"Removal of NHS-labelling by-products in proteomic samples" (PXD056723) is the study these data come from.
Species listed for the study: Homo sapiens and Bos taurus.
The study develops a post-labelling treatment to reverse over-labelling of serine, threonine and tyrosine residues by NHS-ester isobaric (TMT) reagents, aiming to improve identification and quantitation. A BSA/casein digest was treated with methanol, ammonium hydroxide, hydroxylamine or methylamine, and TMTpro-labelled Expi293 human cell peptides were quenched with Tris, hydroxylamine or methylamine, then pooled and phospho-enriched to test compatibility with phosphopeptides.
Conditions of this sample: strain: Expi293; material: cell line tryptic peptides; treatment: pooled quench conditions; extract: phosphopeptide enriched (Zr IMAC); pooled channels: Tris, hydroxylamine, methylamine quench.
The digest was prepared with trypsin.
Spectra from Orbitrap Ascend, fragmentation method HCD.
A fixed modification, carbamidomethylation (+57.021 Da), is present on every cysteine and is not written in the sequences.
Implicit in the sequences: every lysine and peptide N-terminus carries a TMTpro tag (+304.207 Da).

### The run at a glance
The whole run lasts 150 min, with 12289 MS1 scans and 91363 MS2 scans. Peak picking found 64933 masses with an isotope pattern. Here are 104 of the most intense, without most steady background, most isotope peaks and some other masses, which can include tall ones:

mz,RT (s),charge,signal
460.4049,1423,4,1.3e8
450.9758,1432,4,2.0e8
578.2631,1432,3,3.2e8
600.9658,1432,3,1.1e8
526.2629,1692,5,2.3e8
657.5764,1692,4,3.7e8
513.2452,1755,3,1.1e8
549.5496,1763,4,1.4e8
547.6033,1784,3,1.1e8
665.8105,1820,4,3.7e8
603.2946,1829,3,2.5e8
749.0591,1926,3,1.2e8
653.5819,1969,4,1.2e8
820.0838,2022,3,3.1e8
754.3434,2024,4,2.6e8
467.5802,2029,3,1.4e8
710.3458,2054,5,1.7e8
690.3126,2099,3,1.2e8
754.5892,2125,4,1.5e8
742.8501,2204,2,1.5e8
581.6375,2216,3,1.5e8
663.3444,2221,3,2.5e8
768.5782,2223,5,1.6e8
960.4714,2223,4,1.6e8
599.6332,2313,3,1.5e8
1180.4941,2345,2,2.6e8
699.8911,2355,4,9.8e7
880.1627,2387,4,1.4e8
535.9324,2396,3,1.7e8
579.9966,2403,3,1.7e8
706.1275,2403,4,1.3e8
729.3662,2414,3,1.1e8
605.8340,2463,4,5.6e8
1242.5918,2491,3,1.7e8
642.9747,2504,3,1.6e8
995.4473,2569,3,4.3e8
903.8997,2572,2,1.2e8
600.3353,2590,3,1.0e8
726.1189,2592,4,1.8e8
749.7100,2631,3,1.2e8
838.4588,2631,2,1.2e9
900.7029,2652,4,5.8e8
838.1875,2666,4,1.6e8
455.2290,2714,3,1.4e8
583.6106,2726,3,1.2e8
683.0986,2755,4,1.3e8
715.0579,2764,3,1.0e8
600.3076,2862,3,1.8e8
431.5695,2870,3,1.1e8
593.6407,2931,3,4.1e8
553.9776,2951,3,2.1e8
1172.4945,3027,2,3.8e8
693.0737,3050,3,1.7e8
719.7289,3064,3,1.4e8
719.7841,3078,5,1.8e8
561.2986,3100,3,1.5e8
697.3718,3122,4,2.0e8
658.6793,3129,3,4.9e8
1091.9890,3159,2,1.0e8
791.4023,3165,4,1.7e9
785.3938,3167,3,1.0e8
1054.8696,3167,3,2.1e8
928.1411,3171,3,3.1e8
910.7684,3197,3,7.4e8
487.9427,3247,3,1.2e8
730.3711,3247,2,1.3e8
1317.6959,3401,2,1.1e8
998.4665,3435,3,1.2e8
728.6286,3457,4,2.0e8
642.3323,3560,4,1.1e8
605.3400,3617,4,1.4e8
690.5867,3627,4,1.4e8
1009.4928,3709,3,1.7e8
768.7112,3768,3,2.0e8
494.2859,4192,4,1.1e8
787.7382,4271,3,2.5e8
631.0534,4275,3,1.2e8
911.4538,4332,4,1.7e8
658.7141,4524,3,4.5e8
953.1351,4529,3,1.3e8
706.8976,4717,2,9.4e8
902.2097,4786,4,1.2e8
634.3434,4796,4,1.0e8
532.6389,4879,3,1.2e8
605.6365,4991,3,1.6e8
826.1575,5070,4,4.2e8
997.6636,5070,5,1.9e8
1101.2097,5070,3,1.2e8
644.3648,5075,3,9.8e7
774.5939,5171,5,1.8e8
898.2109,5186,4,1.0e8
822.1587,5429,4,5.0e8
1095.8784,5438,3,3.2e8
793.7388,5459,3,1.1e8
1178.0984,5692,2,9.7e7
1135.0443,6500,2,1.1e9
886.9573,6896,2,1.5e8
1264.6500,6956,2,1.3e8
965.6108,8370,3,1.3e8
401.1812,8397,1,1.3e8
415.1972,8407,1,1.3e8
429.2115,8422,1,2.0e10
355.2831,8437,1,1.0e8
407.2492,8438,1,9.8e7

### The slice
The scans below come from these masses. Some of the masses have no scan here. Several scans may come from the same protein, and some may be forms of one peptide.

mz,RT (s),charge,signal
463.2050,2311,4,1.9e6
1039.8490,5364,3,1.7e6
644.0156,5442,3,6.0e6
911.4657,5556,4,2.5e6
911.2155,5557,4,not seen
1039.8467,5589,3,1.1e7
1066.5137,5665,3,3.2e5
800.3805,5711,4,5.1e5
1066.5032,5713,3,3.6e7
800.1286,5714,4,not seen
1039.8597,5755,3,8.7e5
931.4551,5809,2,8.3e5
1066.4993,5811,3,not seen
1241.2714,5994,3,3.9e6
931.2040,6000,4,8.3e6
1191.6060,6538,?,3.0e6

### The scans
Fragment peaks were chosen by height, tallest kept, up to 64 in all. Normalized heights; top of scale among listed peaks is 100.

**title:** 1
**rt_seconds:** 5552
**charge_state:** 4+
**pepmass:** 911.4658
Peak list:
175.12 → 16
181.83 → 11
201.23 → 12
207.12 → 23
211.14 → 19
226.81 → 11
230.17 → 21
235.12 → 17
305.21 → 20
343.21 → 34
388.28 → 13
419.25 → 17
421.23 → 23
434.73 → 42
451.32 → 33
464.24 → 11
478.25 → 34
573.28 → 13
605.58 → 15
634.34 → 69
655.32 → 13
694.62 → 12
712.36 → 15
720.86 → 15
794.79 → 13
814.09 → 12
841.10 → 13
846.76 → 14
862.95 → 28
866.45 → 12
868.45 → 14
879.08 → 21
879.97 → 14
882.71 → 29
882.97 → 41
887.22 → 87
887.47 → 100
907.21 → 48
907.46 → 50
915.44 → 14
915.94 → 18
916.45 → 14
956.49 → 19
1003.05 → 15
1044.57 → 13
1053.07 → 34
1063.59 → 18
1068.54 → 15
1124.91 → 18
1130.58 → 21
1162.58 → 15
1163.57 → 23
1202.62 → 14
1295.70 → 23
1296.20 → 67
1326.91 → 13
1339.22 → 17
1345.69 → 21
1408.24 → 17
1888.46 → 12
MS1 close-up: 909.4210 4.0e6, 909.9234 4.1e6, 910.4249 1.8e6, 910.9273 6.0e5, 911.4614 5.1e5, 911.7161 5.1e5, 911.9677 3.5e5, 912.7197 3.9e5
Labelled peaks: 175.12 y_1, 305.21 intact tag, 343.21 y_3, 419.25 b_1, 434.73 b_5^2, 478.25 b_6^2, 634.34 b_3, 655.32 b_10-18^2, 712.36 b_11-17^2, 720.86 b_11^2, 868.45 b_5, 915.44 b_16^2, 1063.59 y_10-98, 1068.54 b_19-17^2
Sequences that fit:
- NSQPHSPTSSLTSGGSLPLLQSPPSTRLS(+79.97)PAR isolated at M+1 (0.50)
- NSQPHSPTSSLTSGGSLPLLQSPPS(+79.97)TRLSPAR isolated at M+1 (0.15)
- NSQPHSPTSSLTSGGSLPLLQSPPST(+79.97)RLSPAR isolated at M+1 (0.05)
- NSQPHSPTSSLTSGGSLPLLQS(+79.97)PPSTRLSPAR isolated at M+1 (0.05)
Positional isomers that this scan does not fully resolve.
Protein: Angiomotin (AMOT, Q4VCS5), if the peptide is right

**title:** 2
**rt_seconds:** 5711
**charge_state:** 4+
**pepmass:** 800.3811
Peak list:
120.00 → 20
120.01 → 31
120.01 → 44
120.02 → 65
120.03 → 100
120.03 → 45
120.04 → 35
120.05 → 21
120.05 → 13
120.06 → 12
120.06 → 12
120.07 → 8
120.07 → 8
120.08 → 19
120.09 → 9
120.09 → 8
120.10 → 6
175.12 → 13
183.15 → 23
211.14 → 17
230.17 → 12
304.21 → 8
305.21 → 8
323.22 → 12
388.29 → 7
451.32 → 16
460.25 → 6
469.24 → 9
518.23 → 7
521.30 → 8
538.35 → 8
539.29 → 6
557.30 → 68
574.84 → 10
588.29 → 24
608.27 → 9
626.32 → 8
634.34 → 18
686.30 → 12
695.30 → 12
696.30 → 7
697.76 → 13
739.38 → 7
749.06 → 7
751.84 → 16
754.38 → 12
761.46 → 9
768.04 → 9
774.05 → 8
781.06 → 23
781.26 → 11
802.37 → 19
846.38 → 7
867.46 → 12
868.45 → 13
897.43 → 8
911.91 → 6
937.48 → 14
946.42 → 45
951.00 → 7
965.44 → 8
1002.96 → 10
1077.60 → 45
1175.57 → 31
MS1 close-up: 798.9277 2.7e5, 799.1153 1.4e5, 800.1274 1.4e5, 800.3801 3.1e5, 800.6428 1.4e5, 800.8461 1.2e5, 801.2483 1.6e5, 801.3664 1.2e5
Labelled peaks: 175.12 y_1, 305.21 intact tag, 460.25 y_4, 469.24 b_6-98^2, 518.23 b_6^2, 539.29 y_5-18, 557.30 y_5, 588.29 y_10^2, 608.27 b_8-18^2, 626.32 y_6-98, 634.34 b_3, 695.30 b_10-18^2, 751.84 b_11-18^2, 754.38 y_7-98, 802.37 b_12-18^2, 867.46 y_8-98, 868.45 b_5, 911.91 b_15^2, 937.48 b_6-98, 946.42 b_16-18^2, 965.44 y_8, 1002.96 b_17-18^2, 1077.60 y_10-98, 1175.57 y_10
Sequences that fit:
- NSQPHS(+79.97)PTSSLTSGGSLPLLQS(+79.97)PPSTR isolated at M+1 (0.90)
Protein: Angiomotin (AMOT, Q4VCS5)

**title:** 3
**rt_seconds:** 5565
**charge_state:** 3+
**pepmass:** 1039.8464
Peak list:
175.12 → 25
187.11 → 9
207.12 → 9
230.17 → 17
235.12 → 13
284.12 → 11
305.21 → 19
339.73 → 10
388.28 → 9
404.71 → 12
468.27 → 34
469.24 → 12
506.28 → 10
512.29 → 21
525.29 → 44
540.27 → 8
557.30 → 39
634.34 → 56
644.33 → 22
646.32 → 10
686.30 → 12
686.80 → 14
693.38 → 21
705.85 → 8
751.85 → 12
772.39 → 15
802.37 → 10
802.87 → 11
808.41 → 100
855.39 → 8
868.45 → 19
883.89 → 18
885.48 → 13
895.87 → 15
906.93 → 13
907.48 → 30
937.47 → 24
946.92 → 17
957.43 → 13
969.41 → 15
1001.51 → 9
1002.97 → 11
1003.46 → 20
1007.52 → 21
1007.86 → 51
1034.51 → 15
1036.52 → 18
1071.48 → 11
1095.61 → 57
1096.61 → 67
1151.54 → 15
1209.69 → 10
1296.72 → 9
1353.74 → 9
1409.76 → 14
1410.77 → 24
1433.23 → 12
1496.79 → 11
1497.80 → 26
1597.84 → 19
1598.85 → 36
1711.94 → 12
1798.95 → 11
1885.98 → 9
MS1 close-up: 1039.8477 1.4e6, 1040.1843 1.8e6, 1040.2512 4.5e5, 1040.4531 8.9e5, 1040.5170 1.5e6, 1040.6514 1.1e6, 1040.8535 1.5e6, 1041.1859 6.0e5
Labelled peaks: 175.12 y_1, 305.21 intact tag, 469.24 b_6-98^2, 506.28 b_2, 540.27 y_5-17, 557.30 y_5, 634.34 b_3, 644.33 y_6, 751.85 b_11-18^2, 772.39 y_7, 802.37 b_12-18^2, 802.87 b_12-17^2, 868.45 b_5, 885.48 y_8, 937.47 b_6-98, 1002.97 b_17-18^2, 1003.46 b_17-17^2, 1095.61 y_10, 1096.61 y_10 isotope, 1409.76 y_14, 1410.77 y_14 isotope, 1496.79 y_15, 1597.84 y_16, 1598.85 y_16 isotope
Sequences that fit:
- NSQPHS(+79.97)PTSSLTSGGSLPLLQSPPSTR (0.98)
Protein: Angiomotin (AMOT, Q4VCS5)

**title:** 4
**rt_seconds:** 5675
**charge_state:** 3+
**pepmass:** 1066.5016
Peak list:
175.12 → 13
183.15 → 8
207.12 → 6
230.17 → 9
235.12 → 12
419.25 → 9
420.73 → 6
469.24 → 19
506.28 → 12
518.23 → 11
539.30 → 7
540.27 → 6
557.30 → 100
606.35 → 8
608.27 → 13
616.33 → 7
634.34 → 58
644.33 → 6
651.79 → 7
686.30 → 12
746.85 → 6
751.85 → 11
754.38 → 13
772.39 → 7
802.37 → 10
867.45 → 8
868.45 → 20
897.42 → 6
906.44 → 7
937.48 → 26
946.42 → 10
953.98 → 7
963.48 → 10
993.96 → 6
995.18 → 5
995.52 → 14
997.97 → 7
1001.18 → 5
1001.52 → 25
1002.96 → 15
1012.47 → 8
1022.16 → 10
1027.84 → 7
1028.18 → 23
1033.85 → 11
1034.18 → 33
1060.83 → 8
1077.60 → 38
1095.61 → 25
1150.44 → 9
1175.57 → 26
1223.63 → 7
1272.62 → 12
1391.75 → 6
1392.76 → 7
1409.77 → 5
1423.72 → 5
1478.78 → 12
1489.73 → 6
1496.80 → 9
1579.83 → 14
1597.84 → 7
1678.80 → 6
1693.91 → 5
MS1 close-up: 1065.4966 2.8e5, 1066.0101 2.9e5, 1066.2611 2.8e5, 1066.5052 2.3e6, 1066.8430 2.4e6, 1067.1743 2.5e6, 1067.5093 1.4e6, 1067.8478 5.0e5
Against scan 3, this peptide measures about 79.97 Da heavier. Recurring here: that scan's y_1, y_5, y_6, y_7, y_10, y_14, y_15 and y_16.
Labelled peaks: 175.12 y_1, 207.12 internal PH-28, 235.12 internal PH, 419.25 b_1, 469.24 b_6-98^2, 506.28 b_2, 518.23 b_6^2, 540.27 y_5-17, 557.30 y_5, 606.35 a_3, 608.27 b_8-98^2, 616.33 b_3-18, 634.34 b_3, 644.33 y_6, 651.79 b_9-98^2, 751.85 b_11-98^2, 754.38 y_7-18, 772.39 y_7, 802.37 b_12-98^2, 867.45 y_8-18, 868.45 b_5, 937.48 b_6-98, 946.42 b_16-98^2, 1002.96 b_17-98^2, 1033.85 parent-98^3, 1034.18 parent-98^3 isotope, 1060.83 parent-17^3, 1077.60 y_10-18, 1095.61 y_10, 1391.75 y_14-18, 1392.76 y_14-18 isotope, 1409.77 y_14, 1478.78 y_15-18, 1496.80 y_15, 1579.83 y_16-18, 1597.84 y_16, 1693.91 y_17-17
Sequences that fit:
- NSQPHS(+79.97)PT(+79.97)SSLTSGGSLPLLQSPPSTR (0.80)
- NSQPHS(+79.97)PTS(+79.97)SLTSGGSLPLLQSPPSTR (0.15)
Positional isomers that this scan does not fully resolve.
Protein: Angiomotin (AMOT, Q4VCS5)

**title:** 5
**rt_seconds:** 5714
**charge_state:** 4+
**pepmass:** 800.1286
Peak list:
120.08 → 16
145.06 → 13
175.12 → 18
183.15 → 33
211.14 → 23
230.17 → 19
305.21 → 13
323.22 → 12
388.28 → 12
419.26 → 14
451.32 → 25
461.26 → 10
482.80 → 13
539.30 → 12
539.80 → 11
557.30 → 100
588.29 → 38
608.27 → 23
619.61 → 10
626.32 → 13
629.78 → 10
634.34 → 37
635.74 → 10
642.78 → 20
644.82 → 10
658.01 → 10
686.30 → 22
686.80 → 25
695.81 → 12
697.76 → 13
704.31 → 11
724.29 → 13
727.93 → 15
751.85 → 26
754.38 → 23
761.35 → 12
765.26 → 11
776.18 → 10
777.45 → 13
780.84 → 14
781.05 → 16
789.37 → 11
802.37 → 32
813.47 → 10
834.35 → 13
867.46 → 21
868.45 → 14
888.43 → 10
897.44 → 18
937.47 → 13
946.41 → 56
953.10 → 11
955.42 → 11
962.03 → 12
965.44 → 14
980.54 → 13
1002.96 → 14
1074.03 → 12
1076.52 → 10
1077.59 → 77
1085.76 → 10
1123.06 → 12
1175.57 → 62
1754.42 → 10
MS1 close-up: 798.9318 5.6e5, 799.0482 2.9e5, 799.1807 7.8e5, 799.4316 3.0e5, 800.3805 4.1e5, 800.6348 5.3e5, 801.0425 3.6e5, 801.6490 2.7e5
Against scan 3, this peptide measures about 79.97 Da heavier. Shared peaks include that scan's b_3, b_5, y_1 and y_5. Moved by the same mass: scan 3's y_6 to 724.29, y_8 to 965.44, y_10 to 1175.57.
Labelled peaks: 145.06 internal SG, 175.12 y_1, 183.15 internal LP-28, 211.14 internal LP, 305.21 intact tag, 419.26 b_1, 557.30 y_5, 588.29 y_10^2, 608.27 b_8-18^2, 626.32 y_6-98, 634.34 b_3, 704.31 b_10^2, 724.29 y_6, 751.85 b_11-18^2, 754.38 y_7-98, 802.37 b_12-18^2, 867.46 y_8-98, 868.45 b_5, 937.47 b_6-98, 946.41 b_16-18^2, 955.42 b_16^2, 965.44 y_8, 980.54 y_9-98, 1002.96 b_17-18^2, 1077.59 y_10-98, 1175.57 y_10
Sequences that fit:
- NSQPHS(+79.97)PTSSLTSGGSLPLLQS(+79.97)PPSTR (0.90)
Protein: Angiomotin (AMOT, Q4VCS5)

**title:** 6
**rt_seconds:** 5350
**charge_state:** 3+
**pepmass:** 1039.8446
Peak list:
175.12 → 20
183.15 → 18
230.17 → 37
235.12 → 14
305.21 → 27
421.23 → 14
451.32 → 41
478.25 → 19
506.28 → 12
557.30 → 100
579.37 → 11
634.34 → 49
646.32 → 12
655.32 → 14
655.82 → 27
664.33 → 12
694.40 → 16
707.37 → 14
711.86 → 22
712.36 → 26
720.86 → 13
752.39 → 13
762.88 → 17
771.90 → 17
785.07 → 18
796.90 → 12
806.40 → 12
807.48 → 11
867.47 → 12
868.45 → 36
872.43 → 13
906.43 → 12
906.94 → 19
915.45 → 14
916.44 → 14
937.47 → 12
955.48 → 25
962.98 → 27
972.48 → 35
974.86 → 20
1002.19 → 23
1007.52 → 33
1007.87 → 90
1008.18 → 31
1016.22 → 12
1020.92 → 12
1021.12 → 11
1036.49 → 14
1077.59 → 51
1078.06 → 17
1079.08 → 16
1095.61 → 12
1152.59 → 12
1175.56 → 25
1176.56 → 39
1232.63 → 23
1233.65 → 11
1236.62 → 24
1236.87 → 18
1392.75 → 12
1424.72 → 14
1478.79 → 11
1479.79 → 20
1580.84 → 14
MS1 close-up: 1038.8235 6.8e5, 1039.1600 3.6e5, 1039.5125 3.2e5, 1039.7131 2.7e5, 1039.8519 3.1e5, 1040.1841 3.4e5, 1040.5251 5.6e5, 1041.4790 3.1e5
Same precursor as scan 3, but 4 min earlier. A modification may sit on another residue here, which would move the fragments between the two sites. Recurring here: that scan's b_2, b_3, b_5, y_1 and y_5.
Labelled peaks: 175.12 y_1, 235.12 internal PH, 305.21 intact tag, 478.25 b_6^2, 506.28 b_2, 557.30 y_5, 634.34 b_3, 655.32 b_10-18^2, 655.82 b_10-17^2, 664.33 b_10^2, 711.86 b_11-18^2, 712.36 b_11-18^2 isotope, 720.86 b_11^2, 762.88 b_12-17^2, 806.40 b_13-17^2, 867.47 y_8-98, 868.45 b_5, 906.43 b_16-18^2, 906.94 b_16-17^2, 915.45 b_16^2, 937.47 b_6-18, 955.48 b_6, 962.98 b_17-18^2, 1077.59 y_10-98, 1175.56 y_10, 1478.79 y_15-98
Sequences that fit:
- NSQPHSPTSSLTSGGSLPLLQS(+79.97)PPSTR (0.85)
Protein: Angiomotin (AMOT, Q4VCS5)

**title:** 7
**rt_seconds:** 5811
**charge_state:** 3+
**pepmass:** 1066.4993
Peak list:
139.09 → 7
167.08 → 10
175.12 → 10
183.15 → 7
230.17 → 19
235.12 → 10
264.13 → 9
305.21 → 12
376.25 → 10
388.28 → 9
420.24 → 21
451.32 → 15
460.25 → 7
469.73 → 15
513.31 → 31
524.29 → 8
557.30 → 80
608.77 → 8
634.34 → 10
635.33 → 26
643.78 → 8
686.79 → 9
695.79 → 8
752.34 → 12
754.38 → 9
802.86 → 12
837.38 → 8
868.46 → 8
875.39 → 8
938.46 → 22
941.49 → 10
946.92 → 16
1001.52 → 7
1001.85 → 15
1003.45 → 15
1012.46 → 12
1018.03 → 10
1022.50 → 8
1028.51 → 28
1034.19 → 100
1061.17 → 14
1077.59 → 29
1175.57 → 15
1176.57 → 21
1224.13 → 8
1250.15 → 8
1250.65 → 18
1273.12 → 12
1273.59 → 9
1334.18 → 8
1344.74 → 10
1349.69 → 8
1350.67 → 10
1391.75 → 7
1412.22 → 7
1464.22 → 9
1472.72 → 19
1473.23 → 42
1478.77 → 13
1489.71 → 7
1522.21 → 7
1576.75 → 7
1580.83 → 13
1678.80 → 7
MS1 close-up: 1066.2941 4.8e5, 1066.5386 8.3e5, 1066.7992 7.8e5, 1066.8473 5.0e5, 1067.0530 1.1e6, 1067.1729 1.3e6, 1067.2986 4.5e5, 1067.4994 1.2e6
Labelled peaks: 175.12 y_1, 305.21 intact tag, 460.25 y_4, 557.30 y_5, 608.77 b_8-17^2, 634.34 b_3, 695.79 b_10-17^2, 752.34 b_11-17^2, 754.38 y_7-98, 802.86 b_12-17^2, 868.46 b_5, 946.92 b_16-17^2, 1003.45 b_17-17^2, 1077.59 y_10-98, 1175.57 y_10, 1176.57 y_10 isotope, 1273.59 y_24-18^2, 1391.75 y_14-98, 1472.72 y_14-17, 1478.77 y_15-98, 1489.71 y_14, 1576.75 y_15
Sequences that fit:
- NSQPHS(+79.97)PTSSLTSGGSLPLLQS(+79.97)PPSTR (0.30)
- NSQPHSPTS(+79.97)SLTSGGSLPLLQS(+79.97)PPSTR (0.20)
- NSQPHSPTSS(+79.97)LTSGGSLPLLQS(+79.97)PPSTR (0.20)
- NSQPHSPT(+79.97)SSLTSGGSLPLLQS(+79.97)PPSTR (0.10)
Positional isomers that this scan does not fully resolve.
Protein: Angiomotin (AMOT, Q4VCS5)

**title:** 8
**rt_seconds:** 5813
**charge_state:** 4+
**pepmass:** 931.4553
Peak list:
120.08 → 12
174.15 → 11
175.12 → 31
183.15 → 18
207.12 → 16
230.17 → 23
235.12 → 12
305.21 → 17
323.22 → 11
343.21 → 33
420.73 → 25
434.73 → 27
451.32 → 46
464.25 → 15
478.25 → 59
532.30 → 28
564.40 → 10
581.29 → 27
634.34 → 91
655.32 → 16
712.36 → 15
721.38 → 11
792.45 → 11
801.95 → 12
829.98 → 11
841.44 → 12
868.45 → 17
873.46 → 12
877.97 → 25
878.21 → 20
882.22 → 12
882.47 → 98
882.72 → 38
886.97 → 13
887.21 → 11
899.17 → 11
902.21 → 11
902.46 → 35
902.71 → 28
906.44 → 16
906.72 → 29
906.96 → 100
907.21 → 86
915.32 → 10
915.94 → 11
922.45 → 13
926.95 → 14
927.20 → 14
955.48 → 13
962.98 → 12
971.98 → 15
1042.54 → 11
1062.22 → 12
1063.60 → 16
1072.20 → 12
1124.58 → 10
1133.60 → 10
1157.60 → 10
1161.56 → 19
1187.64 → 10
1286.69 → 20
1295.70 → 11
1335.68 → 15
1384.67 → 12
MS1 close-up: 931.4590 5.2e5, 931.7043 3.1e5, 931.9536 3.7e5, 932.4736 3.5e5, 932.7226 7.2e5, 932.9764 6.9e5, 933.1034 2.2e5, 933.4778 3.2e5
Labelled peaks: 175.12 y_1, 305.21 intact tag, 343.21 y_3, 434.73 b_5^2, 478.25 b_6^2, 532.30 y_10-98^2, 581.29 y_10^2, 634.34 b_3, 655.32 b_10-18^2, 712.36 b_11-17^2, 841.44 y_15-98^2, 868.45 b_5, 906.44 b_16-18^2, 906.72 parent-98^4, 926.95 parent-17^4, 955.48 b_6, 962.98 b_17-18^2, 971.98 b_17^2, 1063.60 y_10-98, 1124.58 b_20-18^2, 1133.60 b_20^2, 1161.56 y_10
Sequences that fit:
- NSQPHSPTSSLTSGGSLPLLQS(+79.97)PPSTRLS(+79.97)PAR isolated at M+1 (0.50)
- NSQPHSPTSSLTSGGSLPLLQS(+79.97)PPS(+79.97)TRLSPAR isolated at M+1 (0.15)
- NSQPHSPTSSLTSGGSLPLLQS(+79.97)PPST(+79.97)RLSPAR isolated at M+1 (0.05)
Positional isomers that this scan does not fully resolve.
Protein: Angiomotin (AMOT, Q4VCS5), if the peptide is right

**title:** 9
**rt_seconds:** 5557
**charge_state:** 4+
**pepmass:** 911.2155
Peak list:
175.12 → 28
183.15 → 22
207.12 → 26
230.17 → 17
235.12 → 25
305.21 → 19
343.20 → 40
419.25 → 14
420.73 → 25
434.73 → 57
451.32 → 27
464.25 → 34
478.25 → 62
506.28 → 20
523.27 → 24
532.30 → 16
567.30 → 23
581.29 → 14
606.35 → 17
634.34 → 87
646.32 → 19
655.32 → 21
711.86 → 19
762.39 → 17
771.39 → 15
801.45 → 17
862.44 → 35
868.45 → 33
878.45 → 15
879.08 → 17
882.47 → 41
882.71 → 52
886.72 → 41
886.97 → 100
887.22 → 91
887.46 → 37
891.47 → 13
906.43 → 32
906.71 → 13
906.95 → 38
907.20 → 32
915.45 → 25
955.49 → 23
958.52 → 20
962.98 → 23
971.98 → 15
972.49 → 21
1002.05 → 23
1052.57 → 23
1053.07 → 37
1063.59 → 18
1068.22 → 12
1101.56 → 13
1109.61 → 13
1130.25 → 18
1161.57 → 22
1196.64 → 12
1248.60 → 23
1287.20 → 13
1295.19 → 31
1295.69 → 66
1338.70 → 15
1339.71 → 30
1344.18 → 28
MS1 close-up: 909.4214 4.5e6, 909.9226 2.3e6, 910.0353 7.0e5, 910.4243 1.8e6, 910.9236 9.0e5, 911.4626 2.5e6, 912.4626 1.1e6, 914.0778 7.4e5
Against scan 5, this peptide measures about 444.35 Da heavier. Shared peaks include scan 5's b_1, b_3, b_5 and y_1.
Labelled peaks: 175.12 y_1, 207.12 internal PH-28, 235.12 internal PH, 305.21 intact tag, 343.20 y_3, 419.25 b_1, 434.73 b_5^2, 478.25 b_6^2, 506.28 b_2, 532.30 y_10-98^2, 567.30 y_15^3, 581.29 y_10^2, 606.35 a_3, 634.34 b_3, 655.32 b_10-18^2, 711.86 b_11-18^2, 762.39 b_12-18^2, 771.39 b_12^2, 801.45 y_15-98^2, 868.45 b_5, 886.72 parent-98^4, 886.97 parent-98^4 isotope, 887.22 parent-98^4 2nd isotope, 906.43 b_16-18^2, 906.71 parent-18^4, 906.95 parent-17^4, 907.20 parent-17^4 isotope, 915.45 b_16^2, 955.49 b_6, 958.52 y_19-98^2, 962.98 b_17-18^2, 971.98 b_17^2, 972.49 b_17^2 isotope, 1002.05 y_20-98^2, 1052.57 y_21-98^2, 1053.07 y_21-98^2 isotope, 1063.59 y_10-98, 1101.56 y_21^2, 1161.57 y_10, 1248.60 y_11, 1295.19 y_26-98^2, 1295.69 y_26-98^2 isotope, 1338.70 y_27-98^2, 1344.18 y_26^2
Sequences that fit:
- NSQPHSPTSSLTSGGSLPLLQSPPSTRLS(+79.97)PAR (0.70)
- NSQPHSPTSSLTSGGSLPLLQSPPS(+79.97)TRLSPAR (0.15)
- NSQPHSPTSSLTSGGSLPLLQSPPST(+79.97)RLSPAR (0.05)
Positional isomers that this scan does not fully resolve.
Protein: Angiomotin (AMOT, Q4VCS5)

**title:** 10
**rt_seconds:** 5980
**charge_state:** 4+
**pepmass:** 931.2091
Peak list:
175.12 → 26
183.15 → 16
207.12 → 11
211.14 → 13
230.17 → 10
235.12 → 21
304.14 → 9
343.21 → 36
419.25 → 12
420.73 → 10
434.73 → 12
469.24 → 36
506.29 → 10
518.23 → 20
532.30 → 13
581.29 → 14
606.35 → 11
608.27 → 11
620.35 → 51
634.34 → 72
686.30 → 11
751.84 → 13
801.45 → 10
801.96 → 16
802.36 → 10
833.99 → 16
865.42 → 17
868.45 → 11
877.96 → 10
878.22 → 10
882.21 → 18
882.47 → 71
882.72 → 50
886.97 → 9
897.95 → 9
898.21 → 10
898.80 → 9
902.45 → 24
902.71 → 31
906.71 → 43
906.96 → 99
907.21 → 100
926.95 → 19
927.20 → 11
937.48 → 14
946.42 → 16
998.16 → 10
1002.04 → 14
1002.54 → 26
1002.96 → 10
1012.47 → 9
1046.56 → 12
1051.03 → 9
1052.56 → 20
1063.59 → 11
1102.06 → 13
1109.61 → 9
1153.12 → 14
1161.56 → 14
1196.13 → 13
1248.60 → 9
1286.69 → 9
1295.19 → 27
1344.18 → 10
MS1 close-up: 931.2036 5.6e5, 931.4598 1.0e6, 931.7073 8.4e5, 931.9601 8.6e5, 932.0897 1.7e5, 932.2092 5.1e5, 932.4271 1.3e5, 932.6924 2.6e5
Compared with scan 5, the neutral mass is about 524.32 Da heavier. Shared peaks include scan 5's b_1, b_3, b_5 and y_1. Shifted by that mass: scan 5's y_6 to 1248.60 (y_11 here).
Labelled peaks: 175.12 y_1, 183.15 internal LP-28, 207.12 internal PH-28, 211.14 internal LP, 235.12 internal PH, 343.21 y_3, 419.25 b_1, 434.73 b_5^2, 469.24 b_6-98^2, 506.29 b_2, 518.23 b_6^2, 532.30 y_10-98^2, 581.29 y_10^2, 606.35 a_3, 608.27 b_8-18^2, 634.34 b_3, 751.84 b_11-18^2, 801.45 y_15-98^2, 801.96 y_15-98^2 isotope, 802.36 b_12-18^2, 868.45 b_5, 906.71 parent-98^4, 906.96 parent-98^4 isotope, 907.21 parent-98^4 2nd isotope, 926.95 parent-17^4, 927.20 parent-17^4 isotope, 937.48 b_6-98, 946.42 b_16-18^2, 1002.04 y_20-98^2, 1002.54 y_20-98^2 isotope, 1002.96 b_17-18^2, 1051.03 y_20^2, 1052.56 y_21-98^2, 1063.59 y_10-98, 1161.56 y_10, 1196.13 y_24-98^2, 1248.60 y_11, 1295.19 y_26-98^2, 1344.18 y_26^2
Sequences that fit:
- NSQPHS(+79.97)PTSSLTSGGSLPLLQSPPSTRLS(+79.97)PAR (0.70)
- NSQPHS(+79.97)PTSSLTSGGSLPLLQSPPS(+79.97)TRLSPAR (0.15)
- NSQPHS(+79.97)PTSSLTSGGSLPLLQSPPST(+79.97)RLSPAR (0.05)
Positional isomers that this scan does not fully resolve.
Protein: Angiomotin (AMOT, Q4VCS5)

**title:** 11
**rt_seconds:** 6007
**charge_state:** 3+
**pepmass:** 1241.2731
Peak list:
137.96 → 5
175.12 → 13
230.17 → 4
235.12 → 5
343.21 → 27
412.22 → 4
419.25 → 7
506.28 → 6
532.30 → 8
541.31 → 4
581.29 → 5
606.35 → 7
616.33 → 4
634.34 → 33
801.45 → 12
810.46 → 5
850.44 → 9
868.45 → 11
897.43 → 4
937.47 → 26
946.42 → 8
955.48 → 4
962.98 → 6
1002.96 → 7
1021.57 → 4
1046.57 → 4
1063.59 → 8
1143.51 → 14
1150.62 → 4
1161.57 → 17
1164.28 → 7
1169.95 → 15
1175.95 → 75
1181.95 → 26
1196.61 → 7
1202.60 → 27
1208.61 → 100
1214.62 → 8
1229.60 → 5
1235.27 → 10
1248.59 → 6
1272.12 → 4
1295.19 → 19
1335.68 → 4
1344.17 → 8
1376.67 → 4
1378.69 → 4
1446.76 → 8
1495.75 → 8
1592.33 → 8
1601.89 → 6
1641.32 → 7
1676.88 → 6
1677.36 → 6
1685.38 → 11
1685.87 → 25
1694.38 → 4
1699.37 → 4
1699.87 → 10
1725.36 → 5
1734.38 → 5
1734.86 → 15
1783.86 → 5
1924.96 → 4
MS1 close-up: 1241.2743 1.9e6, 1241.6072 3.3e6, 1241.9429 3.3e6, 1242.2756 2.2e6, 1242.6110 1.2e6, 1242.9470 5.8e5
Compared with scan 5, this peptide measures about 524.31 Da heavier. Recurring here: scan 5's b_1, b_3, b_5 and y_1. Shifted by that mass, divided by the ion's charge: scan 5's y_6 to 1248.59 (y_11 here), y_10 to 1699.87 (y_15 here), y_10^2 to 850.44 (y_15^2 here).
Labelled peaks: 175.12 y_1, 235.12 internal PH, 343.21 y_3, 412.22 y_4-98, 419.25 b_1, 506.28 b_2, 532.30 y_10-98^2, 581.29 y_10^2, 606.35 a_3, 616.33 b_3-18, 634.34 b_3, 801.45 y_15-98^2, 850.44 y_15^2, 868.45 b_5, 937.47 b_6-98, 946.42 b_16-18^2, 962.98 b_17-98^2, 1002.96 b_17-18^2, 1063.59 y_10-98, 1150.62 y_11-98, 1161.57 y_10, 1208.61 parent-98^3, 1235.27 parent-18^3, 1248.59 y_11, 1272.12 b_22-18^2, 1295.19 y_26-98^2, 1335.68 y_26-17^2, 1344.17 y_26^2, 1376.67 y_12, 1378.69 y_27-98^2, 1495.75 y_29-98^2, 1601.89 y_15-98, 1641.32 b_29-98^2, 1699.87 y_15, 1725.36 b_31-98^2, 1924.96 b_17-98
Sequences that fit:
- NSQPHS(+79.97)PTSSLTSGGSLPLLQSPPSTRLS(+79.97)PAR (0.60)
- NSQPHSPTS(+79.97)SLTSGGSLPLLQSPPSTRLS(+79.97)PAR (0.05)
Positional isomers that this scan does not fully resolve.
Protein: Angiomotin (AMOT, Q4VCS5), if the peptide is right

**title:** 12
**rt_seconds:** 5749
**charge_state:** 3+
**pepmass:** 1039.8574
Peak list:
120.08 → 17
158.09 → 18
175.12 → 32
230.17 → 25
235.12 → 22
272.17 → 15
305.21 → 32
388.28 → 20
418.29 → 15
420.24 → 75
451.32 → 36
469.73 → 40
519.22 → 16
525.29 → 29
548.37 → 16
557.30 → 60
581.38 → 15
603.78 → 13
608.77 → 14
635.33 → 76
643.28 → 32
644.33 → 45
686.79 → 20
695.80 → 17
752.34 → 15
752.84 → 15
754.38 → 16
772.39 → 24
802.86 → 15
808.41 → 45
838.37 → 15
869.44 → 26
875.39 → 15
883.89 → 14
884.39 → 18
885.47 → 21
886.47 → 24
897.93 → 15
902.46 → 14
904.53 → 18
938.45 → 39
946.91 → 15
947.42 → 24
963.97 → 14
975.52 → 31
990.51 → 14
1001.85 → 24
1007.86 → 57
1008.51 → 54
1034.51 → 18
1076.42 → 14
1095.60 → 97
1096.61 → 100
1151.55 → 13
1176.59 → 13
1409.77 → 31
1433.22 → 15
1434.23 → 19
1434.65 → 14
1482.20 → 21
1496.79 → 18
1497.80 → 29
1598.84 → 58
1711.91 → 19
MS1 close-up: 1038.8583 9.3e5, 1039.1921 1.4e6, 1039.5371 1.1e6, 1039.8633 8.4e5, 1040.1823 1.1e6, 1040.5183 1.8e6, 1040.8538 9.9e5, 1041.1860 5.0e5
Labelled peaks: 158.09 y_1-17, 175.12 y_1, 305.21 intact tag, 557.30 y_5, 608.77 b_8-17^2, 644.33 y_6, 695.80 b_10-17^2, 752.34 b_11-17^2, 752.84 b_11-17^2 isotope, 754.38 y_7-18, 772.39 y_7, 802.86 b_12-17^2, 885.47 y_8, 946.91 b_16-17^2, 947.42 b_16-17^2 isotope, 1095.60 y_10, 1096.61 y_10 isotope, 1409.77 y_14, 1496.79 y_15, 1497.80 y_15 isotope
Sequences that fit:
- NSQPHS(+79.97)PTSSLTSGGSLPLLQSPPSTR (0.45)
- NS(+79.97)QPHSPTSSLTSGGSLPLLQSPPSTR (0.20)
- NSQPHSPTS(+79.97)SLTSGGSLPLLQSPPSTR (0.05)
- NSQPHSPTSS(+79.97)LTSGGSLPLLQSPPSTR (0.05)
Positional isomers that this scan does not fully resolve.
Protein: Angiomotin (AMOT, Q4VCS5), if the peptide is right

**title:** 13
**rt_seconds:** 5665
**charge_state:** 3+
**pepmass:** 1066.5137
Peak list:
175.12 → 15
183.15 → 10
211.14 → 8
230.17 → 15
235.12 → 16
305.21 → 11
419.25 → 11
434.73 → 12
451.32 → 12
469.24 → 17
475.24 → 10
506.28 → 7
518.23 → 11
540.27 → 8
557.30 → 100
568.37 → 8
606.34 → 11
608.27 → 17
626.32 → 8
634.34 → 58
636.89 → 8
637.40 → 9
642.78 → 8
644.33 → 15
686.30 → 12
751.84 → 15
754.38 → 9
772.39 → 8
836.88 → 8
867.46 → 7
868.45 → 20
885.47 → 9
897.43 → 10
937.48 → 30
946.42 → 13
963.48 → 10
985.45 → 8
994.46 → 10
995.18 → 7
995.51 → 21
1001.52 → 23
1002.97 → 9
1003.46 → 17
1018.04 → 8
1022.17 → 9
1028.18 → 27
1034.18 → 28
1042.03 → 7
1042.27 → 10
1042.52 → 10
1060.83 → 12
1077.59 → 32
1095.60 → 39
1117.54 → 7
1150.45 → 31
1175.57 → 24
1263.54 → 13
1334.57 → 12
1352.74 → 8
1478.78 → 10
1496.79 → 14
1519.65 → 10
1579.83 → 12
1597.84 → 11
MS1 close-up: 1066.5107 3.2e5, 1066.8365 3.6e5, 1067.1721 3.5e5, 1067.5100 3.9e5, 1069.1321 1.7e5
The same neutral mass as scan 5, at another charge. A modification may sit on another residue here, which would move the fragments between the two sites. The peaks in common include scan 5's b_1, b_3, b_5, y_1 and y_5.
Labelled peaks: 175.12 y_1, 183.15 internal LP-28, 211.14 internal LP, 235.12 internal PH, 305.21 intact tag, 419.25 b_1, 434.73 b_5^2, 469.24 b_6-98^2, 506.28 b_2, 518.23 b_6^2, 540.27 y_5-17, 557.30 y_5, 606.34 a_3, 608.27 b_8-98^2, 626.32 y_6-18, 634.34 b_3, 644.33 y_6, 751.84 b_11-98^2, 754.38 y_7-18, 772.39 y_7, 867.46 y_8-18, 868.45 b_5, 885.47 y_8, 937.48 b_6-98, 946.42 b_16-98^2, 1002.97 b_17-98^2, 1003.46 b_17-98^2 isotope, 1060.83 parent-17^3, 1077.59 y_10-18, 1095.60 y_10, 1352.74 y_13, 1478.78 y_15-18, 1496.79 y_15, 1579.83 y_16-18, 1597.84 y_16
Sequences that fit:
- NSQPHS(+79.97)PT(+79.97)SSLTSGGSLPLLQSPPSTR (0.65)
- NSQPHS(+79.97)PTS(+79.97)SLTSGGSLPLLQSPPSTR (0.15)
- NSQPHS(+79.97)PTSS(+79.97)LTSGGSLPLLQSPPSTR (0.10)
Positional isomers that this scan does not fully resolve.
Protein: Angiomotin (AMOT, Q4VCS5)

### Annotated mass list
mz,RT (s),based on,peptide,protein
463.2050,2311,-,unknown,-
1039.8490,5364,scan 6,NSQPHSPTSSLTSGGSLPLLQS(+79.97)PPSTR,AMOT
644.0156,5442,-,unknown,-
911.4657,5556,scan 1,NSQPHSPTSSLTSGGSLPLLQSPPSTRLS(+79.97)PAR isolated at M+1 (uncertain),"AMOT, if the peptide is right"
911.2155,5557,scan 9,NSQPHSPTSSLTSGGSLPLLQSPPSTRLS(+79.97)PAR (site uncertain),AMOT
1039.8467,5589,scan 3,NSQPHS(+79.97)PTSSLTSGGSLPLLQSPPSTR,AMOT
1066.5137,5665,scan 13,NSQPHS(+79.97)PT(+79.97)SSLTSGGSLPLLQSPPSTR (site uncertain),AMOT
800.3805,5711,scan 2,NSQPHS(+79.97)PTSSLTSGGSLPLLQS(+79.97)PPSTR isolated at M+1,AMOT
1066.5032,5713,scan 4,NSQPHS(+79.97)PT(+79.97)SSLTSGGSLPLLQSPPSTR (site uncertain),AMOT
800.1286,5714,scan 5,NSQPHS(+79.97)PTSSLTSGGSLPLLQS(+79.97)PPSTR,AMOT
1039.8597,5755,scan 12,NSQPHS(+79.97)PTSSLTSGGSLPLLQSPPSTR (only a guess),"AMOT, if the peptide is right"
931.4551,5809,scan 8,NSQPHSPTSSLTSGGSLPLLQS(+79.97)PPSTRLS(+79.97)PAR isolated at M+1 (only a guess),"AMOT, if the peptide is right"
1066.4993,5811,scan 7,NSQPHS(+79.97)PTSSLTSGGSLPLLQS(+79.97)PPSTR (site uncertain),AMOT
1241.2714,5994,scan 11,NSQPHS(+79.97)PTSSLTSGGSLPLLQSPPSTRLS(+79.97)PAR (uncertain),"AMOT, if the peptide is right"
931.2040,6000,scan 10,NSQPHS(+79.97)PTSSLTSGGSLPLLQSPPSTRLS(+79.97)PAR (site uncertain),AMOT
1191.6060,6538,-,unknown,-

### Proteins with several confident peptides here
- Scans 2, 3, 4, 5, 6, 7, 9, 10 and 13: 2 peptides of Angiomotin (AMOT, Q4VCS5). These scans cover residues 304-335 of its 1084 residues. Scans 1, 8, 11 and 12 may belong here too.